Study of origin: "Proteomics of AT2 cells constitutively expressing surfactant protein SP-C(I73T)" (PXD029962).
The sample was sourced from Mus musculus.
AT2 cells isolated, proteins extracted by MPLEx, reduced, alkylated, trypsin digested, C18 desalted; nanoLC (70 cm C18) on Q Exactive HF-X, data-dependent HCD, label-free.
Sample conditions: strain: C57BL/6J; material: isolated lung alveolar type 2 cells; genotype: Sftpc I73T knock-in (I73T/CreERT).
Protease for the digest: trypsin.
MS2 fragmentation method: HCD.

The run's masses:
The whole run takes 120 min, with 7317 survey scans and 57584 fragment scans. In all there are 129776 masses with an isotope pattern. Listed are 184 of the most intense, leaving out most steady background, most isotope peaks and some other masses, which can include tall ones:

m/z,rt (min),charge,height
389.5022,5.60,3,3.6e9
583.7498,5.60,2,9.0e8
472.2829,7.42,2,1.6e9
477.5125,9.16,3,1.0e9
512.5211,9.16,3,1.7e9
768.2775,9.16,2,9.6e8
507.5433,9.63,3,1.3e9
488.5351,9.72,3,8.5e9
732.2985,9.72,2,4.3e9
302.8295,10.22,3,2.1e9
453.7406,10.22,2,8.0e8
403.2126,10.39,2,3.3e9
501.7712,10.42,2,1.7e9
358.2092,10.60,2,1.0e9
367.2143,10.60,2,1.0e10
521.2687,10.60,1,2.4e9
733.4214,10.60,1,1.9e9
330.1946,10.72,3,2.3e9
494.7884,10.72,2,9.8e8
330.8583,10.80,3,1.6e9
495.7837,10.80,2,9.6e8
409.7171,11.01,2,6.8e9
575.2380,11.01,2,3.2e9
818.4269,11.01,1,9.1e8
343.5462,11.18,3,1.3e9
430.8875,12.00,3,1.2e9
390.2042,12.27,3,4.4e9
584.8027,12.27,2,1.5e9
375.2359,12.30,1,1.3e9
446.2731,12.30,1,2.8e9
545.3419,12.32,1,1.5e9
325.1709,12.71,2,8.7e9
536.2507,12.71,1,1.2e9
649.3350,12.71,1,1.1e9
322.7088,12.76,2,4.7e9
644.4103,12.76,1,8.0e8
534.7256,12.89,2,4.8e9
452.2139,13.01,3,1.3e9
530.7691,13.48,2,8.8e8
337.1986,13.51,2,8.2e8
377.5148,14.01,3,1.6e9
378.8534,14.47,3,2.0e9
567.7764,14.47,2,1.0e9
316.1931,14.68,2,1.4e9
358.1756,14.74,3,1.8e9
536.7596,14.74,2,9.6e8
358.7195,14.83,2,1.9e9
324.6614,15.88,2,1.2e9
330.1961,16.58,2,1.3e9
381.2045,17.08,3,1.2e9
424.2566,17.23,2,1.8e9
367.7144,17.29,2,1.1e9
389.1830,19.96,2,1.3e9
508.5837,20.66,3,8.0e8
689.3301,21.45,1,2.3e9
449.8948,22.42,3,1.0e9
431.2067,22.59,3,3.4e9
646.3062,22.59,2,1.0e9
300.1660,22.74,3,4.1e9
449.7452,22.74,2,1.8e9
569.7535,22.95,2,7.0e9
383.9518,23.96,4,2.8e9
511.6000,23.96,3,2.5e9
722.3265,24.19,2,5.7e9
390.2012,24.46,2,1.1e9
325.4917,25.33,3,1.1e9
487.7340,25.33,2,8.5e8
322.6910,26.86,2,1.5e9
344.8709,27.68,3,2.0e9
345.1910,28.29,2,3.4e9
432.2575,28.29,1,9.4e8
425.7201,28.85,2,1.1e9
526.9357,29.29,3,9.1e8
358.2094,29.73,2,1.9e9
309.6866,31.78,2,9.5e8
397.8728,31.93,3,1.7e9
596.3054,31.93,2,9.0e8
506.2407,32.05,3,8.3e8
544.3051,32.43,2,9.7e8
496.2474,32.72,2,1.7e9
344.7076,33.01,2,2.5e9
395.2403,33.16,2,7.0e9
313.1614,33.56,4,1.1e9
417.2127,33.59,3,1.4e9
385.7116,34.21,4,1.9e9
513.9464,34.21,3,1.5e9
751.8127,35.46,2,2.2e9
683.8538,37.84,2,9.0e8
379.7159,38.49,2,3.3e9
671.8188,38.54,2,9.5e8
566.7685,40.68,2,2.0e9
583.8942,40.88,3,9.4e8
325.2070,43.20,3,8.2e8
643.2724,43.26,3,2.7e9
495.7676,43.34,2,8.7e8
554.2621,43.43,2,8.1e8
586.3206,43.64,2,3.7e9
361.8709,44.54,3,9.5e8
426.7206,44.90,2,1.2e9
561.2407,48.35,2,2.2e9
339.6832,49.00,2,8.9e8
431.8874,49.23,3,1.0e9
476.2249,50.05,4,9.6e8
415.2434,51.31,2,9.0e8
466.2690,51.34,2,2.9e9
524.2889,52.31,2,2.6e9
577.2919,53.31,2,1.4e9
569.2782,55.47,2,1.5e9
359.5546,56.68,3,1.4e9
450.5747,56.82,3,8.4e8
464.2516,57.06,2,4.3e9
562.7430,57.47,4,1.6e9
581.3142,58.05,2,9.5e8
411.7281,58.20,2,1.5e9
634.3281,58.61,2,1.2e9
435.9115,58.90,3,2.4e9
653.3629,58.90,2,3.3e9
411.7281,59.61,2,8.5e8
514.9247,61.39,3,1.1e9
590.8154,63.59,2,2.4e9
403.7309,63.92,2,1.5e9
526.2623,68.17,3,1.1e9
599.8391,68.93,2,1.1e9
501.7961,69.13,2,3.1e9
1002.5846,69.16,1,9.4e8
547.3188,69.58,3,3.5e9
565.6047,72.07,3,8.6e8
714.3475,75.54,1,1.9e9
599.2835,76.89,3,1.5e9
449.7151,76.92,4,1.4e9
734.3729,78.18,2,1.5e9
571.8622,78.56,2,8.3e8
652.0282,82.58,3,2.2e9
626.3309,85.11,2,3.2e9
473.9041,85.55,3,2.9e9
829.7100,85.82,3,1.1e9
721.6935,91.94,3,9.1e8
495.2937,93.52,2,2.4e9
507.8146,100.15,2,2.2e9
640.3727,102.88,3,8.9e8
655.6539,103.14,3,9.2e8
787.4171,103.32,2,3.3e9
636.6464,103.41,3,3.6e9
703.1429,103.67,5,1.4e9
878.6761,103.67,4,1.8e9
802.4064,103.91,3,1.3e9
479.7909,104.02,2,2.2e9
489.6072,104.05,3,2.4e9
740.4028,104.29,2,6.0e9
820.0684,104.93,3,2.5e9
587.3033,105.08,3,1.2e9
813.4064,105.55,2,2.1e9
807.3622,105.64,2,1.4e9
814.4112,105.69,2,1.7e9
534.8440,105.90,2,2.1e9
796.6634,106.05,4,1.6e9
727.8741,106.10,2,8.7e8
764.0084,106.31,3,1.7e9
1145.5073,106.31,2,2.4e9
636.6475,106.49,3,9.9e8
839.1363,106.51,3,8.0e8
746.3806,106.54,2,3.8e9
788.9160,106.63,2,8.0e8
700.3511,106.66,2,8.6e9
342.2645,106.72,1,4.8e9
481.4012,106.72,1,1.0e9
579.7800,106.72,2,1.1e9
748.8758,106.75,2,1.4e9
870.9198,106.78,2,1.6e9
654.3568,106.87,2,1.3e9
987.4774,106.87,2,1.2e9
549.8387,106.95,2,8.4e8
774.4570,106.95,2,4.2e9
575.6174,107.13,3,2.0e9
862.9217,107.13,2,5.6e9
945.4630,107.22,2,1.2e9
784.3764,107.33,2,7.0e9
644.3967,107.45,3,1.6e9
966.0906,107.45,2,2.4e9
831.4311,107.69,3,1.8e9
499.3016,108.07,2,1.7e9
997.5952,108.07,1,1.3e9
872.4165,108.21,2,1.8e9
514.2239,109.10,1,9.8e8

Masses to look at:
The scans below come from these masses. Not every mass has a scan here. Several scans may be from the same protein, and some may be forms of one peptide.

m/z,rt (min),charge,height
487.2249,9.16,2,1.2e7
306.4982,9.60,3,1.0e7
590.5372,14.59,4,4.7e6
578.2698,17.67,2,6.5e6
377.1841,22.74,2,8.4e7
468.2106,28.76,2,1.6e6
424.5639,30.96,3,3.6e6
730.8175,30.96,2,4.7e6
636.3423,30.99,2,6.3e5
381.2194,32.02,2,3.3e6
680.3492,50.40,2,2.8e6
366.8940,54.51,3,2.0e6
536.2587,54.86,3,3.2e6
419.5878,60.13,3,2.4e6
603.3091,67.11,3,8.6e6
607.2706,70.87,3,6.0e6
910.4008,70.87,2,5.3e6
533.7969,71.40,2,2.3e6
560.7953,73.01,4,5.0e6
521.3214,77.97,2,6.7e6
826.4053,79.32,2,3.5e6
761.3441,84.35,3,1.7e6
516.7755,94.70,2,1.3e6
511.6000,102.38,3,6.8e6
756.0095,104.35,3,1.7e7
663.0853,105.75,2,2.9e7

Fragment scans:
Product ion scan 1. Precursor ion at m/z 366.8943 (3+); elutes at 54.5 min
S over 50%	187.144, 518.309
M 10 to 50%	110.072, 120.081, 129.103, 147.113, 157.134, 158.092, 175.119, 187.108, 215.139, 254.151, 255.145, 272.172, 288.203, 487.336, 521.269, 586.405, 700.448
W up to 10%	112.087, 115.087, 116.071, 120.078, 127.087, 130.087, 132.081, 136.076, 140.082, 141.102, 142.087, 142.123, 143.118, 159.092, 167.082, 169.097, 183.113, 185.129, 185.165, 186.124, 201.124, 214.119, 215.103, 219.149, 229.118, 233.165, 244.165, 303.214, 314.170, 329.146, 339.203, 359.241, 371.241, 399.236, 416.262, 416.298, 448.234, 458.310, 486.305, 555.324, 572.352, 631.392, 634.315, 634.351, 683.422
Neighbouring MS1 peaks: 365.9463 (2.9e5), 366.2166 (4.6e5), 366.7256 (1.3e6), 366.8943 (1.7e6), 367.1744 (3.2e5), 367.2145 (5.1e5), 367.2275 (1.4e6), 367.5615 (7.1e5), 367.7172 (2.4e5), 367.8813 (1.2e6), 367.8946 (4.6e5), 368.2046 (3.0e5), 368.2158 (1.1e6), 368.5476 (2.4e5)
Proposed peptide: not identified

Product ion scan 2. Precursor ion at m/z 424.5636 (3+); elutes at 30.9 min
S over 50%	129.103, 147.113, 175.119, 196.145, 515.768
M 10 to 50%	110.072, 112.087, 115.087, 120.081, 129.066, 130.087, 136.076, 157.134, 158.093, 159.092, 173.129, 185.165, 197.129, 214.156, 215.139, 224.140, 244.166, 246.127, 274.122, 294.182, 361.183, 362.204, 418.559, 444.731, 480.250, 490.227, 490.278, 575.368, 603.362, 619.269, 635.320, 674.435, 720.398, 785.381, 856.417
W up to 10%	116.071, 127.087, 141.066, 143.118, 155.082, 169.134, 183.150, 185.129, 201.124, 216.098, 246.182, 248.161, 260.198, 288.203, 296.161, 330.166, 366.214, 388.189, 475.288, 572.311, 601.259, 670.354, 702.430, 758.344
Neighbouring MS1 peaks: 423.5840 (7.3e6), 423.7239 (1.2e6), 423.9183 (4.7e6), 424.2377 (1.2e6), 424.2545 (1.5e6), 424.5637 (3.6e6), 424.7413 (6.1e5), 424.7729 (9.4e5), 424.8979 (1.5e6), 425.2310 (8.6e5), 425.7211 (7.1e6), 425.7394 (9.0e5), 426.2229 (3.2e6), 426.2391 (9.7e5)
Proposed peptide: QLAALREEADR [99%]
Peak identities: {"y(1)": 175.12, "y(3)": 361.18, "y(4)": 490.23, "y(5)": 619.27, "y(6)²⁺": 388.19, "y(7)²⁺": 444.73, "y(8)²⁺": 480.25, "y(9)²⁺": 515.77, "y(10)²⁺": 572.31, "y(1)-NH3": 158.09, "y(5)-H2O": 601.26, "y(6)-NH3": 758.34, "b(2)-H2O": 224.14, "b(3)-NH3": 296.16, "b(4)-H2O": 366.21, "a(2)": 214.16, "precursor-H2O³⁺": 418.56, "Imm-R-NH3": 112.09}

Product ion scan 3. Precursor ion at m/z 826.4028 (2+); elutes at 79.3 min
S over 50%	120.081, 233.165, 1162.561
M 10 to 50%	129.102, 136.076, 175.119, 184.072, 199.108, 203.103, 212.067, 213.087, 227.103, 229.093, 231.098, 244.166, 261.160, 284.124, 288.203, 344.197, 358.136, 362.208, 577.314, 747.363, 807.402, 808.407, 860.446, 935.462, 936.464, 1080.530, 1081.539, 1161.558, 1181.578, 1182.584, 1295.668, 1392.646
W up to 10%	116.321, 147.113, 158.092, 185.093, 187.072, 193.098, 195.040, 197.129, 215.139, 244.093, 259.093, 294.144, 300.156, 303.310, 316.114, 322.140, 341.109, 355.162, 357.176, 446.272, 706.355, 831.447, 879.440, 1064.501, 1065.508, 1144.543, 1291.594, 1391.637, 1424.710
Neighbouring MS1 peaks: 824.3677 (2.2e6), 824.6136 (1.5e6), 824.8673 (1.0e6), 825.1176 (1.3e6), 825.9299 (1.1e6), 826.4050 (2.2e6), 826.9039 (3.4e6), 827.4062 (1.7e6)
Proposed peptide: FITEPEGATEMGTLR [99%]
Peak identities: {"y(1)": 175.12, "y(2)": 288.20, "y(4)": 446.27, "y(5)": 577.31, "y(6)": 706.36, "y(7)": 807.40, "y(9)": 935.46, "y(10)": 1064.50, "y(11)": 1161.56, "y(13)": 1391.64, "b(2)": 261.16, "b(3)": 362.21, "y(1)-NH3": 158.09, "b(3)-H2O": 344.20, "a(2)": 233.17, "internal-PEG": 284.12, "internal-PEGA": 355.16, "Imm-F": 120.08, "y(9) iso1": 936.46, "y(10) iso1": 1065.51}

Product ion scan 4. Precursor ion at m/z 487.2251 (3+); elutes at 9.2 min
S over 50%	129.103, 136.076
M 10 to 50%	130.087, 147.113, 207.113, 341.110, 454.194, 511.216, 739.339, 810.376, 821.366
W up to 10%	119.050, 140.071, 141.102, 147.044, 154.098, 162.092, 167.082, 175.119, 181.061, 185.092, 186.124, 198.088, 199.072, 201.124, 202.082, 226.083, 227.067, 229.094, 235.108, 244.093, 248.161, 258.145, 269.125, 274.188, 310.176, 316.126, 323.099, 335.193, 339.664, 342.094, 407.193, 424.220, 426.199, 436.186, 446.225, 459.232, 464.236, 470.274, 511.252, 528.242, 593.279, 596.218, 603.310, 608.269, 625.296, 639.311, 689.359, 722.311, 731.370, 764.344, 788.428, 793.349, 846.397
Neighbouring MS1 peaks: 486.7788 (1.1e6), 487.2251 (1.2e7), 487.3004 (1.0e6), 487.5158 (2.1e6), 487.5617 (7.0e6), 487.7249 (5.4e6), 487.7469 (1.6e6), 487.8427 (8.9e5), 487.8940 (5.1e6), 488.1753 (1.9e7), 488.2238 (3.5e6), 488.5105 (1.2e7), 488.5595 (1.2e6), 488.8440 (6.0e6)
Proposed peptide: QDD[-18.0106]LGKGGNEESTK [85%]; none of these [15%]
Peak identities: {"y(1)": 147.11, "y(2)": 248.16, "y(3)": 335.19, "y(4)": 464.24, "y(5)": 593.28, "y(7)": 764.34, "y(8)": 821.37, "b(2)": 244.09, "b(3)": 341.11, "b(4)": 454.19, "b(5)": 511.22, "b(6)": 639.31, "y(1)-H2O": 129.10, "y(1)-NH3": 130.09, "y(4)-H2O": 446.23, "b(2)-H2O": 226.08, "b(2)-NH3": 227.07, "b(3)-H2O": 323.10, "b(4)-H2O": 436.19, "b(7)-H2O²⁺": 339.66, "a(4)": 426.20, "internal-GGN": 229.09}

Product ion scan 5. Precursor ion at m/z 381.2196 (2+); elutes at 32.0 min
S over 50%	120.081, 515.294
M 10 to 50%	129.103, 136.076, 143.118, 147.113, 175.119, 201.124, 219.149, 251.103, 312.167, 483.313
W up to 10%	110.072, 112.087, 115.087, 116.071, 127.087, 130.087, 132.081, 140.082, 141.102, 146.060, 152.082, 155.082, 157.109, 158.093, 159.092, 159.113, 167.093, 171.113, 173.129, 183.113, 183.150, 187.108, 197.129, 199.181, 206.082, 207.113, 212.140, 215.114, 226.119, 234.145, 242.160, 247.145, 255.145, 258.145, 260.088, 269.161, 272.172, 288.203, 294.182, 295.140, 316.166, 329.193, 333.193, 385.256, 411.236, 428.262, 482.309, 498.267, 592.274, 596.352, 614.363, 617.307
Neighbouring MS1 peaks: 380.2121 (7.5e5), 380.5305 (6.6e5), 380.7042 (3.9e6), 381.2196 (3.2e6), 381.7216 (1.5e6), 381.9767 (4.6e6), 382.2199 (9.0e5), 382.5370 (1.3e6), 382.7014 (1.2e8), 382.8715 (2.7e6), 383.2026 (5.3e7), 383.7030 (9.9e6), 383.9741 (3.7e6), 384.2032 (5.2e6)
Proposed peptide: FVSVGPR [99%]
Peak identities: {"y(1)": 175.12, "y(2)": 272.17, "y(3)": 329.19, "y(4)": 428.26, "y(5)": 515.29, "y(6)": 614.36, "b(2)": 247.15, "y(1)-H2O": 157.11, "y(1)-NH3": 158.09, "y(2)-NH3": 255.15, "y(3)-NH3": 312.17, "y(4)-NH3": 411.24, "y(5)-NH3": 498.27, "y(6)-H2O": 596.35, "b(3)-H2O": 316.17, "a(2)": 219.15, "internal-GP-CO": 127.09, "internal-GP": 155.08, "internal-VS-CO": 159.11, "internal-VS": 187.11, "Imm-R-NH3": 112.09, "Imm-F": 120.08}

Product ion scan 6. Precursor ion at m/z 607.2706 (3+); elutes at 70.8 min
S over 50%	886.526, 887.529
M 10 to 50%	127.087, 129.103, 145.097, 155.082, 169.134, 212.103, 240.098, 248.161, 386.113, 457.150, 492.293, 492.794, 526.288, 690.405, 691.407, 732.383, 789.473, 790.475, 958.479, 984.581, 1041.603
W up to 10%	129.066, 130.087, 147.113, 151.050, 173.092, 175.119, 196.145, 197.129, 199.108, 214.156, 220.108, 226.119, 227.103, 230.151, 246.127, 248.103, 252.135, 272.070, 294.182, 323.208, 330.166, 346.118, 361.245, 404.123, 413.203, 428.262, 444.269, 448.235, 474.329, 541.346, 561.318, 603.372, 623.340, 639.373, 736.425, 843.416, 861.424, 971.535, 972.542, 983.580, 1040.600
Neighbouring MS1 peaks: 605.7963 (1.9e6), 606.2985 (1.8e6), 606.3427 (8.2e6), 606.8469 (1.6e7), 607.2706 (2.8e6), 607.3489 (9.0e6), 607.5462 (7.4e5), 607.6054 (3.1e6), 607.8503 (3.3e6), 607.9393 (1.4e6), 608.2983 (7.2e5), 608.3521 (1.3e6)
Proposed peptide: EC[+57.0215]NAC[+57.0215]LNPEGNLC[+57.0215]IR [90%]
Peak identities: {"y(1)": 175.12, "y(3)": 448.24, "y(4)": 561.32, "y(6)": 732.38, "y(7)": 861.42, "y(8)": 958.48, "b(3)": 404.12, "y(7)-H2O": 843.42, "b(2)-H2O": 272.07, "b(3)-H2O": 386.11, "b(4)-H2O": 457.15}

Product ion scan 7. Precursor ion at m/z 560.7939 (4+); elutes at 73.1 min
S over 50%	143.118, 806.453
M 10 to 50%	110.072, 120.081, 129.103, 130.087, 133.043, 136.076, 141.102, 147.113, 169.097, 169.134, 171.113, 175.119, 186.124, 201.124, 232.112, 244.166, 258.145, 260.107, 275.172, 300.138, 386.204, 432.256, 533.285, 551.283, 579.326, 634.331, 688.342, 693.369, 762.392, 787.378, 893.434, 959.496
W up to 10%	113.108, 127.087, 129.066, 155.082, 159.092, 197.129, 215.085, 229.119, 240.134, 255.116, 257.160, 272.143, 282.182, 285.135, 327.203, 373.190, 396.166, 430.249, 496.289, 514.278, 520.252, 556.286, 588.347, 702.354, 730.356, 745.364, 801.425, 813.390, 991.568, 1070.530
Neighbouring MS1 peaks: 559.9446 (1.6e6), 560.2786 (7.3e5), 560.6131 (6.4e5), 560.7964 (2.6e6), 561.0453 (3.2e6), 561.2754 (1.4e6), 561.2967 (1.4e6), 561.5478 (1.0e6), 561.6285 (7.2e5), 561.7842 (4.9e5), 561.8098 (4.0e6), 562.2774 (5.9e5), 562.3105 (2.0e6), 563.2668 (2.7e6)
Proposed peptide: AVC[+57.0215]VLK[+57.0215]GDGPVQGTIHFEQK [30%]; none of these [70%]
Peak identities: {"y(1)": 147.11, "y(2)": 275.17, "y(4)": 551.28, "y(5)": 688.34, "y(6)": 801.43, "y(8)": 959.50, "b(2)": 171.11, "y(1)-H2O": 129.10, "y(1)-NH3": 130.09, "y(2)-H2O": 257.16, "y(2)-NH3": 258.15, "y(3)-H2O": 386.20, "y(9)-NH3": 1070.53, "a(2)": 143.12, "precursor-H2O⁴⁺": 556.29, "internal-C[+57.0215]VL": 373.19, "Imm-H": 110.07, "Imm-F": 120.08, "Imm-C(cam)": 133.04}

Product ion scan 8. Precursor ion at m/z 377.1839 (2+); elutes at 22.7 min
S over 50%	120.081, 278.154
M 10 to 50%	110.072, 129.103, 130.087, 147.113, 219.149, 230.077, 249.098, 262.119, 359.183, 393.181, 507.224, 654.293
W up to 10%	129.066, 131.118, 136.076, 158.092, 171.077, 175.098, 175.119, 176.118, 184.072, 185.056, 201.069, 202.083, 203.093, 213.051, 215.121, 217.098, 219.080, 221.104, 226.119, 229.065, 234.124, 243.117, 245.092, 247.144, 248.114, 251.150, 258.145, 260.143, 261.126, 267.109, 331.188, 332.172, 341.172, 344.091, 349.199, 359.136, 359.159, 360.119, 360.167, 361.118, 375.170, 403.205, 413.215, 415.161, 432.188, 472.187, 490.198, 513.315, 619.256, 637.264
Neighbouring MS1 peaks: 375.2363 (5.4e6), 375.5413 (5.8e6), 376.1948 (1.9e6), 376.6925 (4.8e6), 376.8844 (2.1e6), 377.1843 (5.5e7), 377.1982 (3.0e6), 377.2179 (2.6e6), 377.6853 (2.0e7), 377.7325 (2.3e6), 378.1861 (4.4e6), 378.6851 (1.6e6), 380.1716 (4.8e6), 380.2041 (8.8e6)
Proposed peptide: no confident match

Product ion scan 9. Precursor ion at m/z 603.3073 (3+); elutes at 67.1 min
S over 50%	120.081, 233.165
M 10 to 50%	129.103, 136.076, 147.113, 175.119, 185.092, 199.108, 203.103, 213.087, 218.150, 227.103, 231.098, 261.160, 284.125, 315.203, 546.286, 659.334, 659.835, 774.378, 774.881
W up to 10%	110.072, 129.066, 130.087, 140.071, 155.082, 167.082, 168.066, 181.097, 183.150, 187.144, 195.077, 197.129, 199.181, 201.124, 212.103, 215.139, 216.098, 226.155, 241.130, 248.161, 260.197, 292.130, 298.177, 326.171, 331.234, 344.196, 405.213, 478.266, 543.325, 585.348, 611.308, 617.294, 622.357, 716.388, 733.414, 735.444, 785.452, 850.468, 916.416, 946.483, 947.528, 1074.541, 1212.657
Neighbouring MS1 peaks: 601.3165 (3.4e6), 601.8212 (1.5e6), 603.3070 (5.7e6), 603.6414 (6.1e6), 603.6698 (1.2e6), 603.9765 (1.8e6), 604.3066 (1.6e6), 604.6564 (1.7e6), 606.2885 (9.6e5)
Relative to scan 3, this peptide measures about 156.11 Da heavier. Shared peaks include that scan's b(2) and y(1). Shifted by that mass: that scan's y(5) to 733.41 (y(6) here).
Proposed peptide: FITEPEGATEMGTLRR [90%]
Peak identities: {"y(1)": 175.12, "y(6)": 733.41, "y(10)²⁺": 546.29, "y(12)²⁺": 659.33, "b(2)": 261.16, "y(5)-NH3": 585.35, "y(6)-NH3": 716.39, "y(8)-NH3": 946.48, "y(10)-NH3": 1074.54, "b(3)-H2O": 344.20, "a(2)": 233.17, "internal-PEG": 284.13, "Imm-F": 120.08, "y(12)²⁺ iso1": 659.84}

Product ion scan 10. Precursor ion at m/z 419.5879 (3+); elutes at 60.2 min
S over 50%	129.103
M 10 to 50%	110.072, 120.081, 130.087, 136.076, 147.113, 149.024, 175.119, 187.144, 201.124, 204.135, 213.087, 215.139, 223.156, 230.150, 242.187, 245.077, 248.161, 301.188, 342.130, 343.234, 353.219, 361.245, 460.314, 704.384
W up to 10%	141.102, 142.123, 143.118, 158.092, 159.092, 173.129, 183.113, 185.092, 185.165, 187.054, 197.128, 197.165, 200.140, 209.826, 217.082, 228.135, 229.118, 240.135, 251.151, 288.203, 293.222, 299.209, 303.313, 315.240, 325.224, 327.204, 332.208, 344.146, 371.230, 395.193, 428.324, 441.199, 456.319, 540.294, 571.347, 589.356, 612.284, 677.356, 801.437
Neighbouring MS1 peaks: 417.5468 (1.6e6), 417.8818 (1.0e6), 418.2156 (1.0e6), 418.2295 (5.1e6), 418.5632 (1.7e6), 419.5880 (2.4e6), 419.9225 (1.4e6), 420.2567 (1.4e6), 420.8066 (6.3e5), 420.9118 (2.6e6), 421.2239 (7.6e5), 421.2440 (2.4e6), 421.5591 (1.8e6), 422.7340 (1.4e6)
Proposed peptide: LKTLPDEVLTK [99%]
Peak identities: {"y(1)": 147.11, "y(2)": 248.16, "y(3)": 361.25, "y(4)": 460.31, "y(5)": 589.36, "y(6)": 704.38, "y(7)": 801.44, "b(2)": 242.19, "b(3)": 343.23, "b(4)": 456.32, "y(1)-H2O": 129.10, "y(1)-NH3": 130.09, "y(2)-H2O": 230.15, "y(5)-H2O": 571.35, "b(3)-H2O": 325.22, "a(3)": 315.24, "a(4)": 428.32, "internal-PDE": 342.13, "internal-DEV": 344.15, "internal-PDEV": 441.20}

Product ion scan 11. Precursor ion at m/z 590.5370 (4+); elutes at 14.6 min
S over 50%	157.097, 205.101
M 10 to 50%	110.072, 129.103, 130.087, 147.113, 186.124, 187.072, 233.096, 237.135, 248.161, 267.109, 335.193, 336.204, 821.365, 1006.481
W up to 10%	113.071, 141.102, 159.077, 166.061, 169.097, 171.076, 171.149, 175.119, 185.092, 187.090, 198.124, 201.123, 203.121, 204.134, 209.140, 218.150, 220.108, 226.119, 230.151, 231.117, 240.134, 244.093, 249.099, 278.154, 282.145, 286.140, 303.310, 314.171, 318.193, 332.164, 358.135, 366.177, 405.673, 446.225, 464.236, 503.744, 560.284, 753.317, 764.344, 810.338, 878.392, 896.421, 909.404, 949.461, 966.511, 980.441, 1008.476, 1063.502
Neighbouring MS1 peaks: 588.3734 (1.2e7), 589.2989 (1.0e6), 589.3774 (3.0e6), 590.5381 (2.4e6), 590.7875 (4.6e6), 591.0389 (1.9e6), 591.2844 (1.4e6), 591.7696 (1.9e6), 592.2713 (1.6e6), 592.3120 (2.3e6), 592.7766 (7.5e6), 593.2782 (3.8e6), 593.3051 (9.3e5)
Proposed peptide: TMVVHEK[+57.0215]QDDLGKGGNEESTK [50%]; TMVVH[+57.0215]EKQDDLGKGGNEESTK [10%]; TMVVHE[+57.0215]KQDDLGKGGNEESTK [5%]; none of these [35%]
Too few site-determining ions to place the modification firmly.
Peak identities (best match): {"y(1)": 147.11, "y(2)": 248.16, "y(3)": 335.19, "y(4)": 464.24, "y(7)": 764.34, "y(8)": 821.37, "y(9)": 949.46, "y(10)": 1006.48, "y(10)²⁺": 503.74, "y(11)²⁺": 560.28, "y(16)²⁺": 896.42, "b(2)": 233.10, "b(3)": 332.16, "y(1)-H2O": 129.10, "y(1)-NH3": 130.09, "y(2)-H2O": 230.15, "y(4)-H2O": 446.23, "a(2)": 205.10, "internal-GK": 186.12, "internal-MV-CO": 203.12, "internal-VH-CO": 209.14, "internal-MV": 231.12, "internal-VH": 237.14, "internal-QD": 244.09, "internal-HE-H2O": 249.10, "internal-HE": 267.11, "internal-DLG": 286.14, "internal-VVH": 336.20, "internal-GGNE": 358.14, "internal-VHE": 366.18, "Imm-H": 110.07}

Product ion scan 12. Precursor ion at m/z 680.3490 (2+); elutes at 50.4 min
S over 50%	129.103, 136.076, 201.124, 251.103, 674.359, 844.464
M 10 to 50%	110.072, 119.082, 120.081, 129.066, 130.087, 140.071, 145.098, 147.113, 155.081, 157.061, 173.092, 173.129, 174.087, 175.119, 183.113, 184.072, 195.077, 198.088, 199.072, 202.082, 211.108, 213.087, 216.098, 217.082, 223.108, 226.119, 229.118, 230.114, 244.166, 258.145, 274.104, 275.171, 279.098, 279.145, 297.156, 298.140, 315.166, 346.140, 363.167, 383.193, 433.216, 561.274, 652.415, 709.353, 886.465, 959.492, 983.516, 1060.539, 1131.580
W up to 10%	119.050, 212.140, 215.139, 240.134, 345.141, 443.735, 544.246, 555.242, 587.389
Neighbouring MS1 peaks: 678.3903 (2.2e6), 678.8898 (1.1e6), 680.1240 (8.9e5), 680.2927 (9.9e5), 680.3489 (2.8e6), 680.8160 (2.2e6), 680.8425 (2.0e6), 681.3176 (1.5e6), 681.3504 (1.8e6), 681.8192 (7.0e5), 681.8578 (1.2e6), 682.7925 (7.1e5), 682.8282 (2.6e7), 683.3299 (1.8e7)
Proposed peptide: EVATDGLLQGNSR [99%]
Peak identities: {"y(1)": 175.12, "y(4)": 433.22, "y(5)": 561.27, "y(6)": 674.36, "y(8)": 844.46, "y(9)": 959.49, "y(10)": 1060.54, "y(11)": 1131.58, "b(2)": 229.12, "y(5)-NH3": 544.25, "b(2)-H2O": 211.11, "b(4)-H2O": 383.19, "b(6)-H2O": 555.24, "a(2)": 201.12, "internal-TDG": 274.10, "internal-ATDG": 345.14}

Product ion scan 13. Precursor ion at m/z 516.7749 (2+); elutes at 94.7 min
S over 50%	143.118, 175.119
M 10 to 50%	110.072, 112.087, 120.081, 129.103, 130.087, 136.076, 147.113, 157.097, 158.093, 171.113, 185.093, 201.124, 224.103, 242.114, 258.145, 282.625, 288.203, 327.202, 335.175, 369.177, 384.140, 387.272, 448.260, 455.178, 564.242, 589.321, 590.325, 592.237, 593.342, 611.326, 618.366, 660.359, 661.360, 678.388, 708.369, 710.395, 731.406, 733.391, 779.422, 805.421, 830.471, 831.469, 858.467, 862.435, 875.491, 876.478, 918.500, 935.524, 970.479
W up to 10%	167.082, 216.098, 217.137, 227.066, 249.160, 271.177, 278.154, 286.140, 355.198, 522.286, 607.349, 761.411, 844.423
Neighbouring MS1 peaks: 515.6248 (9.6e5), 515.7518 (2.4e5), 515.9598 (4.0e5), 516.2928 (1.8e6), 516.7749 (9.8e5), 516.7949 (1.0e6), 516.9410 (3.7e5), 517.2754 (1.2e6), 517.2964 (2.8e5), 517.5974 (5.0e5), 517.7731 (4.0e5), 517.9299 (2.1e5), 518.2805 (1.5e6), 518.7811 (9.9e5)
Proposed peptide: GLEDGLLGMK [99%]
Peak identities: {"y(1)": 147.11, "y(2)": 278.15, "y(3)": 335.18, "y(4)": 448.26, "y(6)": 618.37, "y(7)": 733.39, "y(8)": 862.44, "b(2)": 171.11, "y(1)-H2O": 129.10, "y(1)-NH3": 130.09, "y(8)-H2O": 844.42, "a(2)": 143.12, "internal-DGL": 286.14}

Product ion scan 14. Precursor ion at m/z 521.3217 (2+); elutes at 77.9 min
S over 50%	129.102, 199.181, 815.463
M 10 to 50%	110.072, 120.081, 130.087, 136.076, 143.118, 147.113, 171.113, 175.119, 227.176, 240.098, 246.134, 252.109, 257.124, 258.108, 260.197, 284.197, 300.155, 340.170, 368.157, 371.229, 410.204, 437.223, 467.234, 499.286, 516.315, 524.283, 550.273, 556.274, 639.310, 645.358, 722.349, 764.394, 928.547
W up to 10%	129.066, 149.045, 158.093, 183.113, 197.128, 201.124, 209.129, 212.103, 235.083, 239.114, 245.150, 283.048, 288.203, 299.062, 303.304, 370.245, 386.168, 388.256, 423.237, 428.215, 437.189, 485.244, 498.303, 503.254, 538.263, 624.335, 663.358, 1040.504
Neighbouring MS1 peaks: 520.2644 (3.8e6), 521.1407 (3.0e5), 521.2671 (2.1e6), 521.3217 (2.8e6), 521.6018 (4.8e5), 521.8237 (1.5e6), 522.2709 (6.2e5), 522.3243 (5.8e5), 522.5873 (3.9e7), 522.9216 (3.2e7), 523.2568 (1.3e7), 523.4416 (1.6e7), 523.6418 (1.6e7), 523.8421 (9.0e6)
Proposed peptide: ILGLEQQLK [99%]
Peak identities: {"y(1)": 147.11, "y(2)": 260.20, "y(3)": 388.26, "y(4)": 516.32, "y(5)": 645.36, "y(7)": 815.46, "y(8)": 928.55, "b(2)": 227.18, "b(3)": 284.20, "y(1)-H2O": 129.10, "y(1)-NH3": 130.09, "y(3)-H2O": 370.25, "y(3)-NH3": 371.23, "y(4)-H2O": 498.30, "y(4)-NH3": 499.29, "a(2)": 199.18, "internal-GLE": 300.16, "internal-EQQ-H2O": 368.16, "internal-EQQ": 386.17, "internal-GLEQ": 428.22}

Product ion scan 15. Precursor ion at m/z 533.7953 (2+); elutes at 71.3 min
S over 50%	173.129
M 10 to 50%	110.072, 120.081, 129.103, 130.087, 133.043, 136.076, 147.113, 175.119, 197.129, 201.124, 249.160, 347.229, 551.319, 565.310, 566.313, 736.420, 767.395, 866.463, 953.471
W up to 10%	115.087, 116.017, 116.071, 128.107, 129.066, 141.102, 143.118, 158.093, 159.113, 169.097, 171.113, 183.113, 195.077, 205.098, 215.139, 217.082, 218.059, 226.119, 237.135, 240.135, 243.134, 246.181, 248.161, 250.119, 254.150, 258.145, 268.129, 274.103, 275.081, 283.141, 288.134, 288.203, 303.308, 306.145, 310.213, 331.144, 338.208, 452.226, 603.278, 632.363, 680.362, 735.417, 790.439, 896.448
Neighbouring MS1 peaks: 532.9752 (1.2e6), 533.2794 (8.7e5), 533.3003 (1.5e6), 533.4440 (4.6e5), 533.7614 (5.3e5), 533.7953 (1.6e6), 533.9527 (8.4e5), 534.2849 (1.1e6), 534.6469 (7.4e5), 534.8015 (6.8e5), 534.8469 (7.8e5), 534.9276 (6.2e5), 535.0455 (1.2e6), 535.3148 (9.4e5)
Proposed peptide: SLVSEGFTVK [99%]
Peak identities: {"y(1)": 147.11, "y(2)": 246.18, "y(3)": 347.23, "y(5)": 551.32, "y(6)": 680.36, "y(7)": 767.40, "y(8)": 866.46, "b(2)": 201.12, "y(1)-H2O": 129.10, "y(1)-NH3": 130.09, "b(2)-H2O": 183.11, "a(2)": 173.13, "internal-SEG": 274.10, "internal-GFT-H2O": 288.13, "internal-GFT": 306.15, "Imm-F": 120.08}
Looks chimeric with: LGC[+57.0215]GILNYR/2 at m/z 533.28, with b(2) 171.11, y(1) 175.12, b(3) 331.14, y(3) 452.23, y(4) 565.31, y(6) 735.42

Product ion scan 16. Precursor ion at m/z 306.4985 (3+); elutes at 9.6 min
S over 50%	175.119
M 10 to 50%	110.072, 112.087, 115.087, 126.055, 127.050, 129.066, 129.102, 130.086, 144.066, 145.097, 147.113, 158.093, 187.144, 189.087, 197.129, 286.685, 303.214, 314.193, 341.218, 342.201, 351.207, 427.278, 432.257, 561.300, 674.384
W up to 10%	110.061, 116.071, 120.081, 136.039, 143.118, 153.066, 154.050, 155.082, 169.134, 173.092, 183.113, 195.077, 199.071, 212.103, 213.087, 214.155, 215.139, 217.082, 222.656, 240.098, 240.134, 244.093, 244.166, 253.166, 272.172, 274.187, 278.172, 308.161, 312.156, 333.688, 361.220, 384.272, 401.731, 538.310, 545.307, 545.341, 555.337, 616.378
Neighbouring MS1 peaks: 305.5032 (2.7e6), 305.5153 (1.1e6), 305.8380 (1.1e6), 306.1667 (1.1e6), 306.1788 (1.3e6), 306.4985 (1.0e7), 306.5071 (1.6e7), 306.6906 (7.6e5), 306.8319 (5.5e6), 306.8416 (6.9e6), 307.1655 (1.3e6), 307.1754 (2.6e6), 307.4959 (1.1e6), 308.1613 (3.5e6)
Proposed peptide: DTEQLRR [99%]
Peak identities: {"y(1)": 175.12, "y(3)²⁺": 222.66, "y(4)²⁺": 286.69, "y(5)²⁺": 351.21, "y(6)²⁺": 401.73, "b(2)": 217.08, "y(1)-NH3": 158.09, "y(2)-NH3": 314.19, "y(3)-NH3": 427.28, "y(4)-NH3": 555.34, "y(4)-NH3²⁺": 278.17, "y(5)-H2O²⁺": 342.20, "b(2)-H2O": 199.07, "a(2)": 189.09, "Imm-R-NH3": 112.09}

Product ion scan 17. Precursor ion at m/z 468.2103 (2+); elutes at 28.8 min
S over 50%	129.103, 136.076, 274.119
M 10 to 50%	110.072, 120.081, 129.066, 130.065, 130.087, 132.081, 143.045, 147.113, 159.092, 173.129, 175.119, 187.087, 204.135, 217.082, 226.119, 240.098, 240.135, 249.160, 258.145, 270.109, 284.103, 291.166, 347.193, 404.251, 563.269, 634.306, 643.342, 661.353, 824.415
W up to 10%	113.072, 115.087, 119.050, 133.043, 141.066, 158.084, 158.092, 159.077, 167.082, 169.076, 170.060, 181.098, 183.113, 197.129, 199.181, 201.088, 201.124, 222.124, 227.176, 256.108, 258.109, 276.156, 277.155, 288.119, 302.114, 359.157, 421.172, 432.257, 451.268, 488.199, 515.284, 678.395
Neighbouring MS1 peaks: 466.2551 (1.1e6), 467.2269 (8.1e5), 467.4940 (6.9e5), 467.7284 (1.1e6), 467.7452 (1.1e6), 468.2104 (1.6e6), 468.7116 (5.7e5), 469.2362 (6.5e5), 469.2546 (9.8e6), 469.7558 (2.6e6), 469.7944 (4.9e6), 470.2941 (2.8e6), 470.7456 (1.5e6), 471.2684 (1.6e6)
Proposed peptide: DWASEAEK [99%]
Peak identities: {"y(1)": 147.11, "y(2)": 276.16, "y(3)": 347.19, "y(5)": 563.27, "y(6)": 634.31, "b(2)": 302.11, "y(1)-H2O": 129.10, "y(1)-NH3": 130.09, "y(2)-H2O": 258.15, "b(2)-H2O": 284.10, "a(2)": 274.12, "internal-ASE-H2O": 270.11, "internal-ASE": 288.12, "internal-ASEA": 359.16, "Imm-W": 159.09}

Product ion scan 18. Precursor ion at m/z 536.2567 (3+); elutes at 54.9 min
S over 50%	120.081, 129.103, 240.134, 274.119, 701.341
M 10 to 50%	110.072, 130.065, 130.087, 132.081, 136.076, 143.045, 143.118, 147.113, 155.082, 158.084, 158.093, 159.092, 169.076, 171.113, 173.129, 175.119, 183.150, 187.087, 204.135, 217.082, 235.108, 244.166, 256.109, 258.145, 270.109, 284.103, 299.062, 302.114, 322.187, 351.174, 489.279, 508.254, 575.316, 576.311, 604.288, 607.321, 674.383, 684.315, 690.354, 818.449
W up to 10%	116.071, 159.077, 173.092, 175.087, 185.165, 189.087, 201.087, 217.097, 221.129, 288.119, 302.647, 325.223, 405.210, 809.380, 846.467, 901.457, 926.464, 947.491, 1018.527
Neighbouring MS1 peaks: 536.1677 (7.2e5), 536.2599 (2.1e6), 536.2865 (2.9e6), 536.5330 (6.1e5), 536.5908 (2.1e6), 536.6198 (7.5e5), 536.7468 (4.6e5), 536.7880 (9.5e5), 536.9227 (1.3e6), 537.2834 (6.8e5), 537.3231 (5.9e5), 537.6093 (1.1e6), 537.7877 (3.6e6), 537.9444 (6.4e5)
Compared with scan 17, the neutral mass is about 671.34 Da heavier. Shared peaks include that scan's b(2). Moved by the same mass: that scan's y(1) to 818.45 (y(8) here), y(2) to 947.49 (y(9) here), y(3) to 1018.53 (y(10) here).
Proposed peptide: DWASEAEKNSGGLSR [99%]
Peak identities: {"y(1)": 175.12, "y(5)": 489.28, "y(6)": 576.31, "y(7)": 690.35, "y(8)": 818.45, "y(9)": 947.49, "y(10)": 1018.53, "b(2)": 302.11, "y(1)-NH3": 158.09, "b(2)-H2O": 284.10, "a(2)": 274.12, "internal-GLS-H2O": 240.13, "internal-GLS": 258.15, "internal-ASE-H2O": 270.11, "internal-ASE": 288.12, "Imm-W": 159.09}

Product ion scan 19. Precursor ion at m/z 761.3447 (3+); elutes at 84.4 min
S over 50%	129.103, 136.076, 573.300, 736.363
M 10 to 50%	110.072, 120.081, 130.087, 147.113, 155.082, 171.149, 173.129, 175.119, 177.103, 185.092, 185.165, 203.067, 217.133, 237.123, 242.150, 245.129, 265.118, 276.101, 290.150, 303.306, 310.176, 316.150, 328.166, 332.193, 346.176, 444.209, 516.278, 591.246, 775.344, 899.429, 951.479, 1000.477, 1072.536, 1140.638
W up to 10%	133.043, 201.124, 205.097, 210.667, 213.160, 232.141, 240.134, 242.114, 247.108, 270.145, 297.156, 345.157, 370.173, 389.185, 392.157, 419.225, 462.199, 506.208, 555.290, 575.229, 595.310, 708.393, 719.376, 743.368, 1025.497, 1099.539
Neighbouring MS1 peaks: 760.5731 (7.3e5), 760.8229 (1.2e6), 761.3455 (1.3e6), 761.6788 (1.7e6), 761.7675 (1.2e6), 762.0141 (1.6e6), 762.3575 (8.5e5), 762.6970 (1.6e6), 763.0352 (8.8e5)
Proposed peptide: SDIQM[+15.9949]PFTC[+57.0215]SVTYYGPSGQK [99%]
Peak identities: {"y(1)": 147.11, "y(3)": 332.19, "y(4)": 419.23, "y(5)": 516.28, "y(6)": 573.30, "y(7)": 736.36, "y(8)": 899.43, "y(9)": 1000.48, "y(10)": 1099.54, "b(2)": 203.07, "b(3)": 316.15, "b(4)": 444.21, "b(5)": 591.25, "y(1)-H2O": 129.10, "y(1)-NH3": 130.09, "y(6)-H2O": 555.29, "internal-GP": 155.08, "internal-VT-CO": 173.13, "internal-PS": 185.09, "internal-VT": 201.12, "internal-PF-CO": 217.13, "internal-TY-CO": 237.12, "internal-GPS": 242.11, "internal-IQ": 242.15, "internal-PF": 245.13, "internal-TY-H2O": 247.11, "internal-TY": 265.12, "internal-QM[+15.9949]": 276.10, "internal-PFT-H2O": 328.17, "internal-PFT": 346.18, "internal-PSGQ": 370.17, "internal-IQM[+15.9949]": 389.19, "internal-PFTC[+57.0215]": 506.21, "Imm-F": 120.08, "Imm-C(cam)": 133.04, "Imm-Y": 136.08}

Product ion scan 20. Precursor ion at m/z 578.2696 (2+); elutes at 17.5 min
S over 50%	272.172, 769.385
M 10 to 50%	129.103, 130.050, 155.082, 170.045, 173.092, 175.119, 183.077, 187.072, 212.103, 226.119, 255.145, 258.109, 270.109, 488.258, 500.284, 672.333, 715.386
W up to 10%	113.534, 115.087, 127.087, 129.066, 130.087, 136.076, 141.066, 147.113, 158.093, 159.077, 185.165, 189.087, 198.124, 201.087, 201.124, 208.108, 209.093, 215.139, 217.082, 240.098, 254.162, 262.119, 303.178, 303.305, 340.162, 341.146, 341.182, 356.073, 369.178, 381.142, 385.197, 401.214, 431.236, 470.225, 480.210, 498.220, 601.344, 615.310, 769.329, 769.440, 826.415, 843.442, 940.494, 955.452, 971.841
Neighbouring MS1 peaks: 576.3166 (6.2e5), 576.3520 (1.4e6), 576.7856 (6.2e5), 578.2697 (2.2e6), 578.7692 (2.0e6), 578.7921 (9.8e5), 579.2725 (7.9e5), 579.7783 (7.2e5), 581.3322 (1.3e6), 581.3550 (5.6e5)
Proposed peptide: EAGEPGDVEPR [99%]
Peak identities: {"y(1)": 175.12, "y(2)": 272.17, "y(3)": 401.21, "y(4)": 500.28, "y(5)": 615.31, "y(6)": 672.33, "y(7)": 769.39, "y(7)²⁺": 385.20, "y(9)": 955.45, "b(2)": 201.09, "b(3)": 258.11, "y(1)-NH3": 158.09, "y(2)-H2O": 254.16, "y(2)-NH3": 255.15, "b(2)-H2O": 183.08, "b(3)-H2O": 240.10, "a(2)": 173.09, "internal-PG-CO": 127.09, "internal-AG": 129.07, "internal-PG": 155.08, "internal-GE-CO": 159.08, "internal-GE": 187.07, "internal-PGD": 270.11, "internal-GEPG": 341.15, "internal-PGDV": 369.18, "internal-PGDVE": 498.22}
Looks chimeric with: SEPQNLGGAAGR/2 at m/z 578.79, with b(2) 217.08, y(3) 303.18, y(5) 431.24, y(6) 488.26, y(7) 601.34, y(8) 715.39, y(9) 843.44, y(10) 940.49

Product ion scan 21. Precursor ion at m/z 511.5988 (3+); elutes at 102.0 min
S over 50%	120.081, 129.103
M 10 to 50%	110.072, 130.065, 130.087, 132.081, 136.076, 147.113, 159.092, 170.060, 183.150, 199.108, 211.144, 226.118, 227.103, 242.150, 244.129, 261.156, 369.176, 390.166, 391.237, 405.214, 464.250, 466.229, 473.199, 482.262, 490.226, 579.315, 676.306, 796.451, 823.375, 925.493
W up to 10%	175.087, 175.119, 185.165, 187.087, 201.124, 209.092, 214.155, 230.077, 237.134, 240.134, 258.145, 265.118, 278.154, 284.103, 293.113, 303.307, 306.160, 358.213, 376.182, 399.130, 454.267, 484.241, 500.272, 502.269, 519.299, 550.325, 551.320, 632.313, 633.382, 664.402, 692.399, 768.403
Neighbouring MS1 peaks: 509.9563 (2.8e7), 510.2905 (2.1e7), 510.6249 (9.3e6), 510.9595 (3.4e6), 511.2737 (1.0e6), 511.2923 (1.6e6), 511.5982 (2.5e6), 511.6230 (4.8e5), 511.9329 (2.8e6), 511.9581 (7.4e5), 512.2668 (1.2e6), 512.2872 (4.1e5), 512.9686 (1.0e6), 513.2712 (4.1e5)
Proposed peptide: EEKLPLFWNDNK [98%]
Peak identities: {"y(1)": 147.11, "y(2)": 261.16, "y(3)": 376.18, "y(4)": 490.23, "y(5)": 676.31, "y(6)": 823.38, "b(4)": 500.27, "y(1)-H2O": 129.10, "y(1)-NH3": 130.09, "y(2)-NH3": 244.13, "y(4)-NH3": 473.20, "b(3)-H2O": 369.18, "b(4)-H2O": 482.26, "b(5)-H2O": 579.32, "b(6)-H2O": 692.40, "internal-LP-CO": 183.15, "internal-LP": 211.14, "internal-ND": 230.08, "internal-EK-H2O": 240.13, "internal-EK": 258.15, "internal-PLF": 358.21, "Imm-F": 120.08, "Imm-W": 159.09}

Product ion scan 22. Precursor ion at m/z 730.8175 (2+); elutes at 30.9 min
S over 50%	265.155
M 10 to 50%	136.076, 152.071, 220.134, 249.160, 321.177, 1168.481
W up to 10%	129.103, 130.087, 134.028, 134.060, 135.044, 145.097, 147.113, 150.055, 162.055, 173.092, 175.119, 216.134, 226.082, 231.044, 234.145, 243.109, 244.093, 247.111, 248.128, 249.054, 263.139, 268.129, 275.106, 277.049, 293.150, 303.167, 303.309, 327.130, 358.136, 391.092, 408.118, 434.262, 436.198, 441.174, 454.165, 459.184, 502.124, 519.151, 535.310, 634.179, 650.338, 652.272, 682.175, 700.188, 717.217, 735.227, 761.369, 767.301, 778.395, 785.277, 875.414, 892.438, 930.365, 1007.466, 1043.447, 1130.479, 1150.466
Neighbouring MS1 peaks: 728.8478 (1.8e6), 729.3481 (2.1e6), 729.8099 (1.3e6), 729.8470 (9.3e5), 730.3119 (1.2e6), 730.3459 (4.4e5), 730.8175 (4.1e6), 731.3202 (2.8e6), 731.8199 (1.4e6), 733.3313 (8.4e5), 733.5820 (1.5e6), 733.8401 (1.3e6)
Proposed peptide: TASASLYDTDC[+57.0215]TR [90%]
Peak identities: {"y(1)": 175.12, "y(3)": 436.20, "y(5)": 652.27, "y(6)": 767.30, "y(7)": 930.37, "y(8)": 1043.45, "y(9)": 1130.48, "b(2)": 173.09, "a(2)": 145.10, "Imm-Y": 136.08}

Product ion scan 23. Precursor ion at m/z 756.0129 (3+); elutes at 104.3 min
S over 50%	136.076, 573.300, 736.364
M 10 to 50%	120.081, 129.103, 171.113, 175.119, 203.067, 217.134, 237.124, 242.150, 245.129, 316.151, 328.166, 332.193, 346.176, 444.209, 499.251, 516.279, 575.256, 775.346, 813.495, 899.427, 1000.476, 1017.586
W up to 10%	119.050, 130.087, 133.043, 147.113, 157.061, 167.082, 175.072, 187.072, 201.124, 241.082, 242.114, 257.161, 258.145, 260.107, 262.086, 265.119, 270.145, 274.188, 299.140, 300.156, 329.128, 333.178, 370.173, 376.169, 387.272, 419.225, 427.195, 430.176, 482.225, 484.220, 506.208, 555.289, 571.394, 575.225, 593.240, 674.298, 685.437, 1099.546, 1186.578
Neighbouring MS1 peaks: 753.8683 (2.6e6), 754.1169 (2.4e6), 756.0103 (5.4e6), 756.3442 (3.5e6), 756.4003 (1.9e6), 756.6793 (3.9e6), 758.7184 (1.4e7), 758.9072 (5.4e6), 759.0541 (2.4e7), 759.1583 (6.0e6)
Against scan 19, this peptide measures about 16.00 Da lighter. Recurring here: that scan's y(3), y(4), y(5), y(6), y(7), y(8), y(9) and y(10). Shifted by that mass: scan 19's b(5) to 575.26.
Proposed peptide: SDIQMPFTC[+57.0215]SVTYYGPSGQK [99%]
Peak identities: {"y(1)": 147.11, "y(3)": 332.19, "y(4)": 419.23, "y(5)": 516.28, "y(6)": 573.30, "y(7)": 736.36, "y(8)": 899.43, "y(9)": 1000.48, "y(10)": 1099.55, "y(11)": 1186.58, "b(2)": 203.07, "b(3)": 316.15, "b(4)": 444.21, "b(5)": 575.26, "y(1)-H2O": 129.10, "y(1)-NH3": 130.09, "y(2)-H2O": 257.16, "y(2)-NH3": 258.15, "y(5)-NH3": 499.25, "y(6)-H2O": 555.29, "a(2)": 175.07, "internal-VT": 201.12, "internal-PF-CO": 217.13, "internal-TY-CO": 237.12, "internal-GPS": 242.11, "internal-IQ": 242.15, "internal-PF": 245.13, "internal-QM": 260.11, "internal-TC[+57.0215]": 262.09, "internal-TY": 265.12, "internal-PFT-H2O": 328.17, "internal-PFT": 346.18, "internal-PSGQ": 370.17, "internal-MPF": 376.17, "internal-PFTC[+57.0215]": 506.21, "internal-PFTC[+57.0215]S": 593.24, "Imm-F": 120.08, "Imm-C(cam)": 133.04, "Imm-Y": 136.08}

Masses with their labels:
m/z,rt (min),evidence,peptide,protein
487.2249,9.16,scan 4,QDD[-18.0106]LGKGGNEESTK,Sod1
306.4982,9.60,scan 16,DTEQLRR,Cgn
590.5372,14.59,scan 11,TMVVHEK[+57.0215]QDDLGKGGNEESTK (only a guess),"Sod1, if the peptide is right"
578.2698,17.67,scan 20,EAGEPGDVEPR,G3bp1
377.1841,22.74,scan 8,no label,-
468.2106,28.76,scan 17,DWASEAEK,Cgn
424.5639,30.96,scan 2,QLAALREEADR,Cgn
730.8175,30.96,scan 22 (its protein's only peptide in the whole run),TASASLYDTDC[+57.0215]TR,Ccdc186 (rests on one peptide)
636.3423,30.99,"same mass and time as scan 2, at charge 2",QLAALREEADR,Cgn
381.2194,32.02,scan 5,FVSVGPR,Nfia
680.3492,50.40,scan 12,EVATDGLLQGNSR,Fkbp15
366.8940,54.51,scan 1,no label,-
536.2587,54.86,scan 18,DWASEAEKNSGGLSR,Cgn
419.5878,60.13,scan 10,LKTLPDEVLTK,Api5
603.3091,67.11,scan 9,FITEPEGATEMGTLRR,Cgn
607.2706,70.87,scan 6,EC[+57.0215]NAC[+57.0215]LNPEGNLC[+57.0215]IR,Adh7
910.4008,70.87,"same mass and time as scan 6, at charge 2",EC[+57.0215]NAC[+57.0215]LNPEGNLC[+57.0215]IR,Adh7
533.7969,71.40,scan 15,SLVSEGFTVK,Pacrg
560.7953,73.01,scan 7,AVC[+57.0215]VLK[+57.0215]GDGPVQGTIHFEQK (only a guess),"Sod1, if the peptide is right"
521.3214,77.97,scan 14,ILGLEQQLK,Cgn
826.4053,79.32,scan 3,FITEPEGATEMGTLR,Cgn
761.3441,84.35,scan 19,SDIQM[+15.9949]PFTC[+57.0215]SVTYYGPSGQK,Alcam
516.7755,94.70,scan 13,GLEDGLLGMK,Fkbp15
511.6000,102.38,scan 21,EEKLPLFWNDNK,Cpm
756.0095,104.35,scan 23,SDIQMPFTC[+57.0215]SVTYYGPSGQK,Alcam
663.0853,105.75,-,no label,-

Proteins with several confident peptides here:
- Scans 2, 3, 9, 14, 16, 17 and 18: 7 peptides of Cingulin (Cgn, P59242). These scans cover residues 16-31, 513-519, 653-663, 727-735 and 884-898 of its 1191 residues.
- Scans 12 and 13: 2 peptides of FK506-binding protein 15 (Fkbp15, Q6P9Q6). These scans cover residues 239-248 and 1076-1088 of its 1216 residues.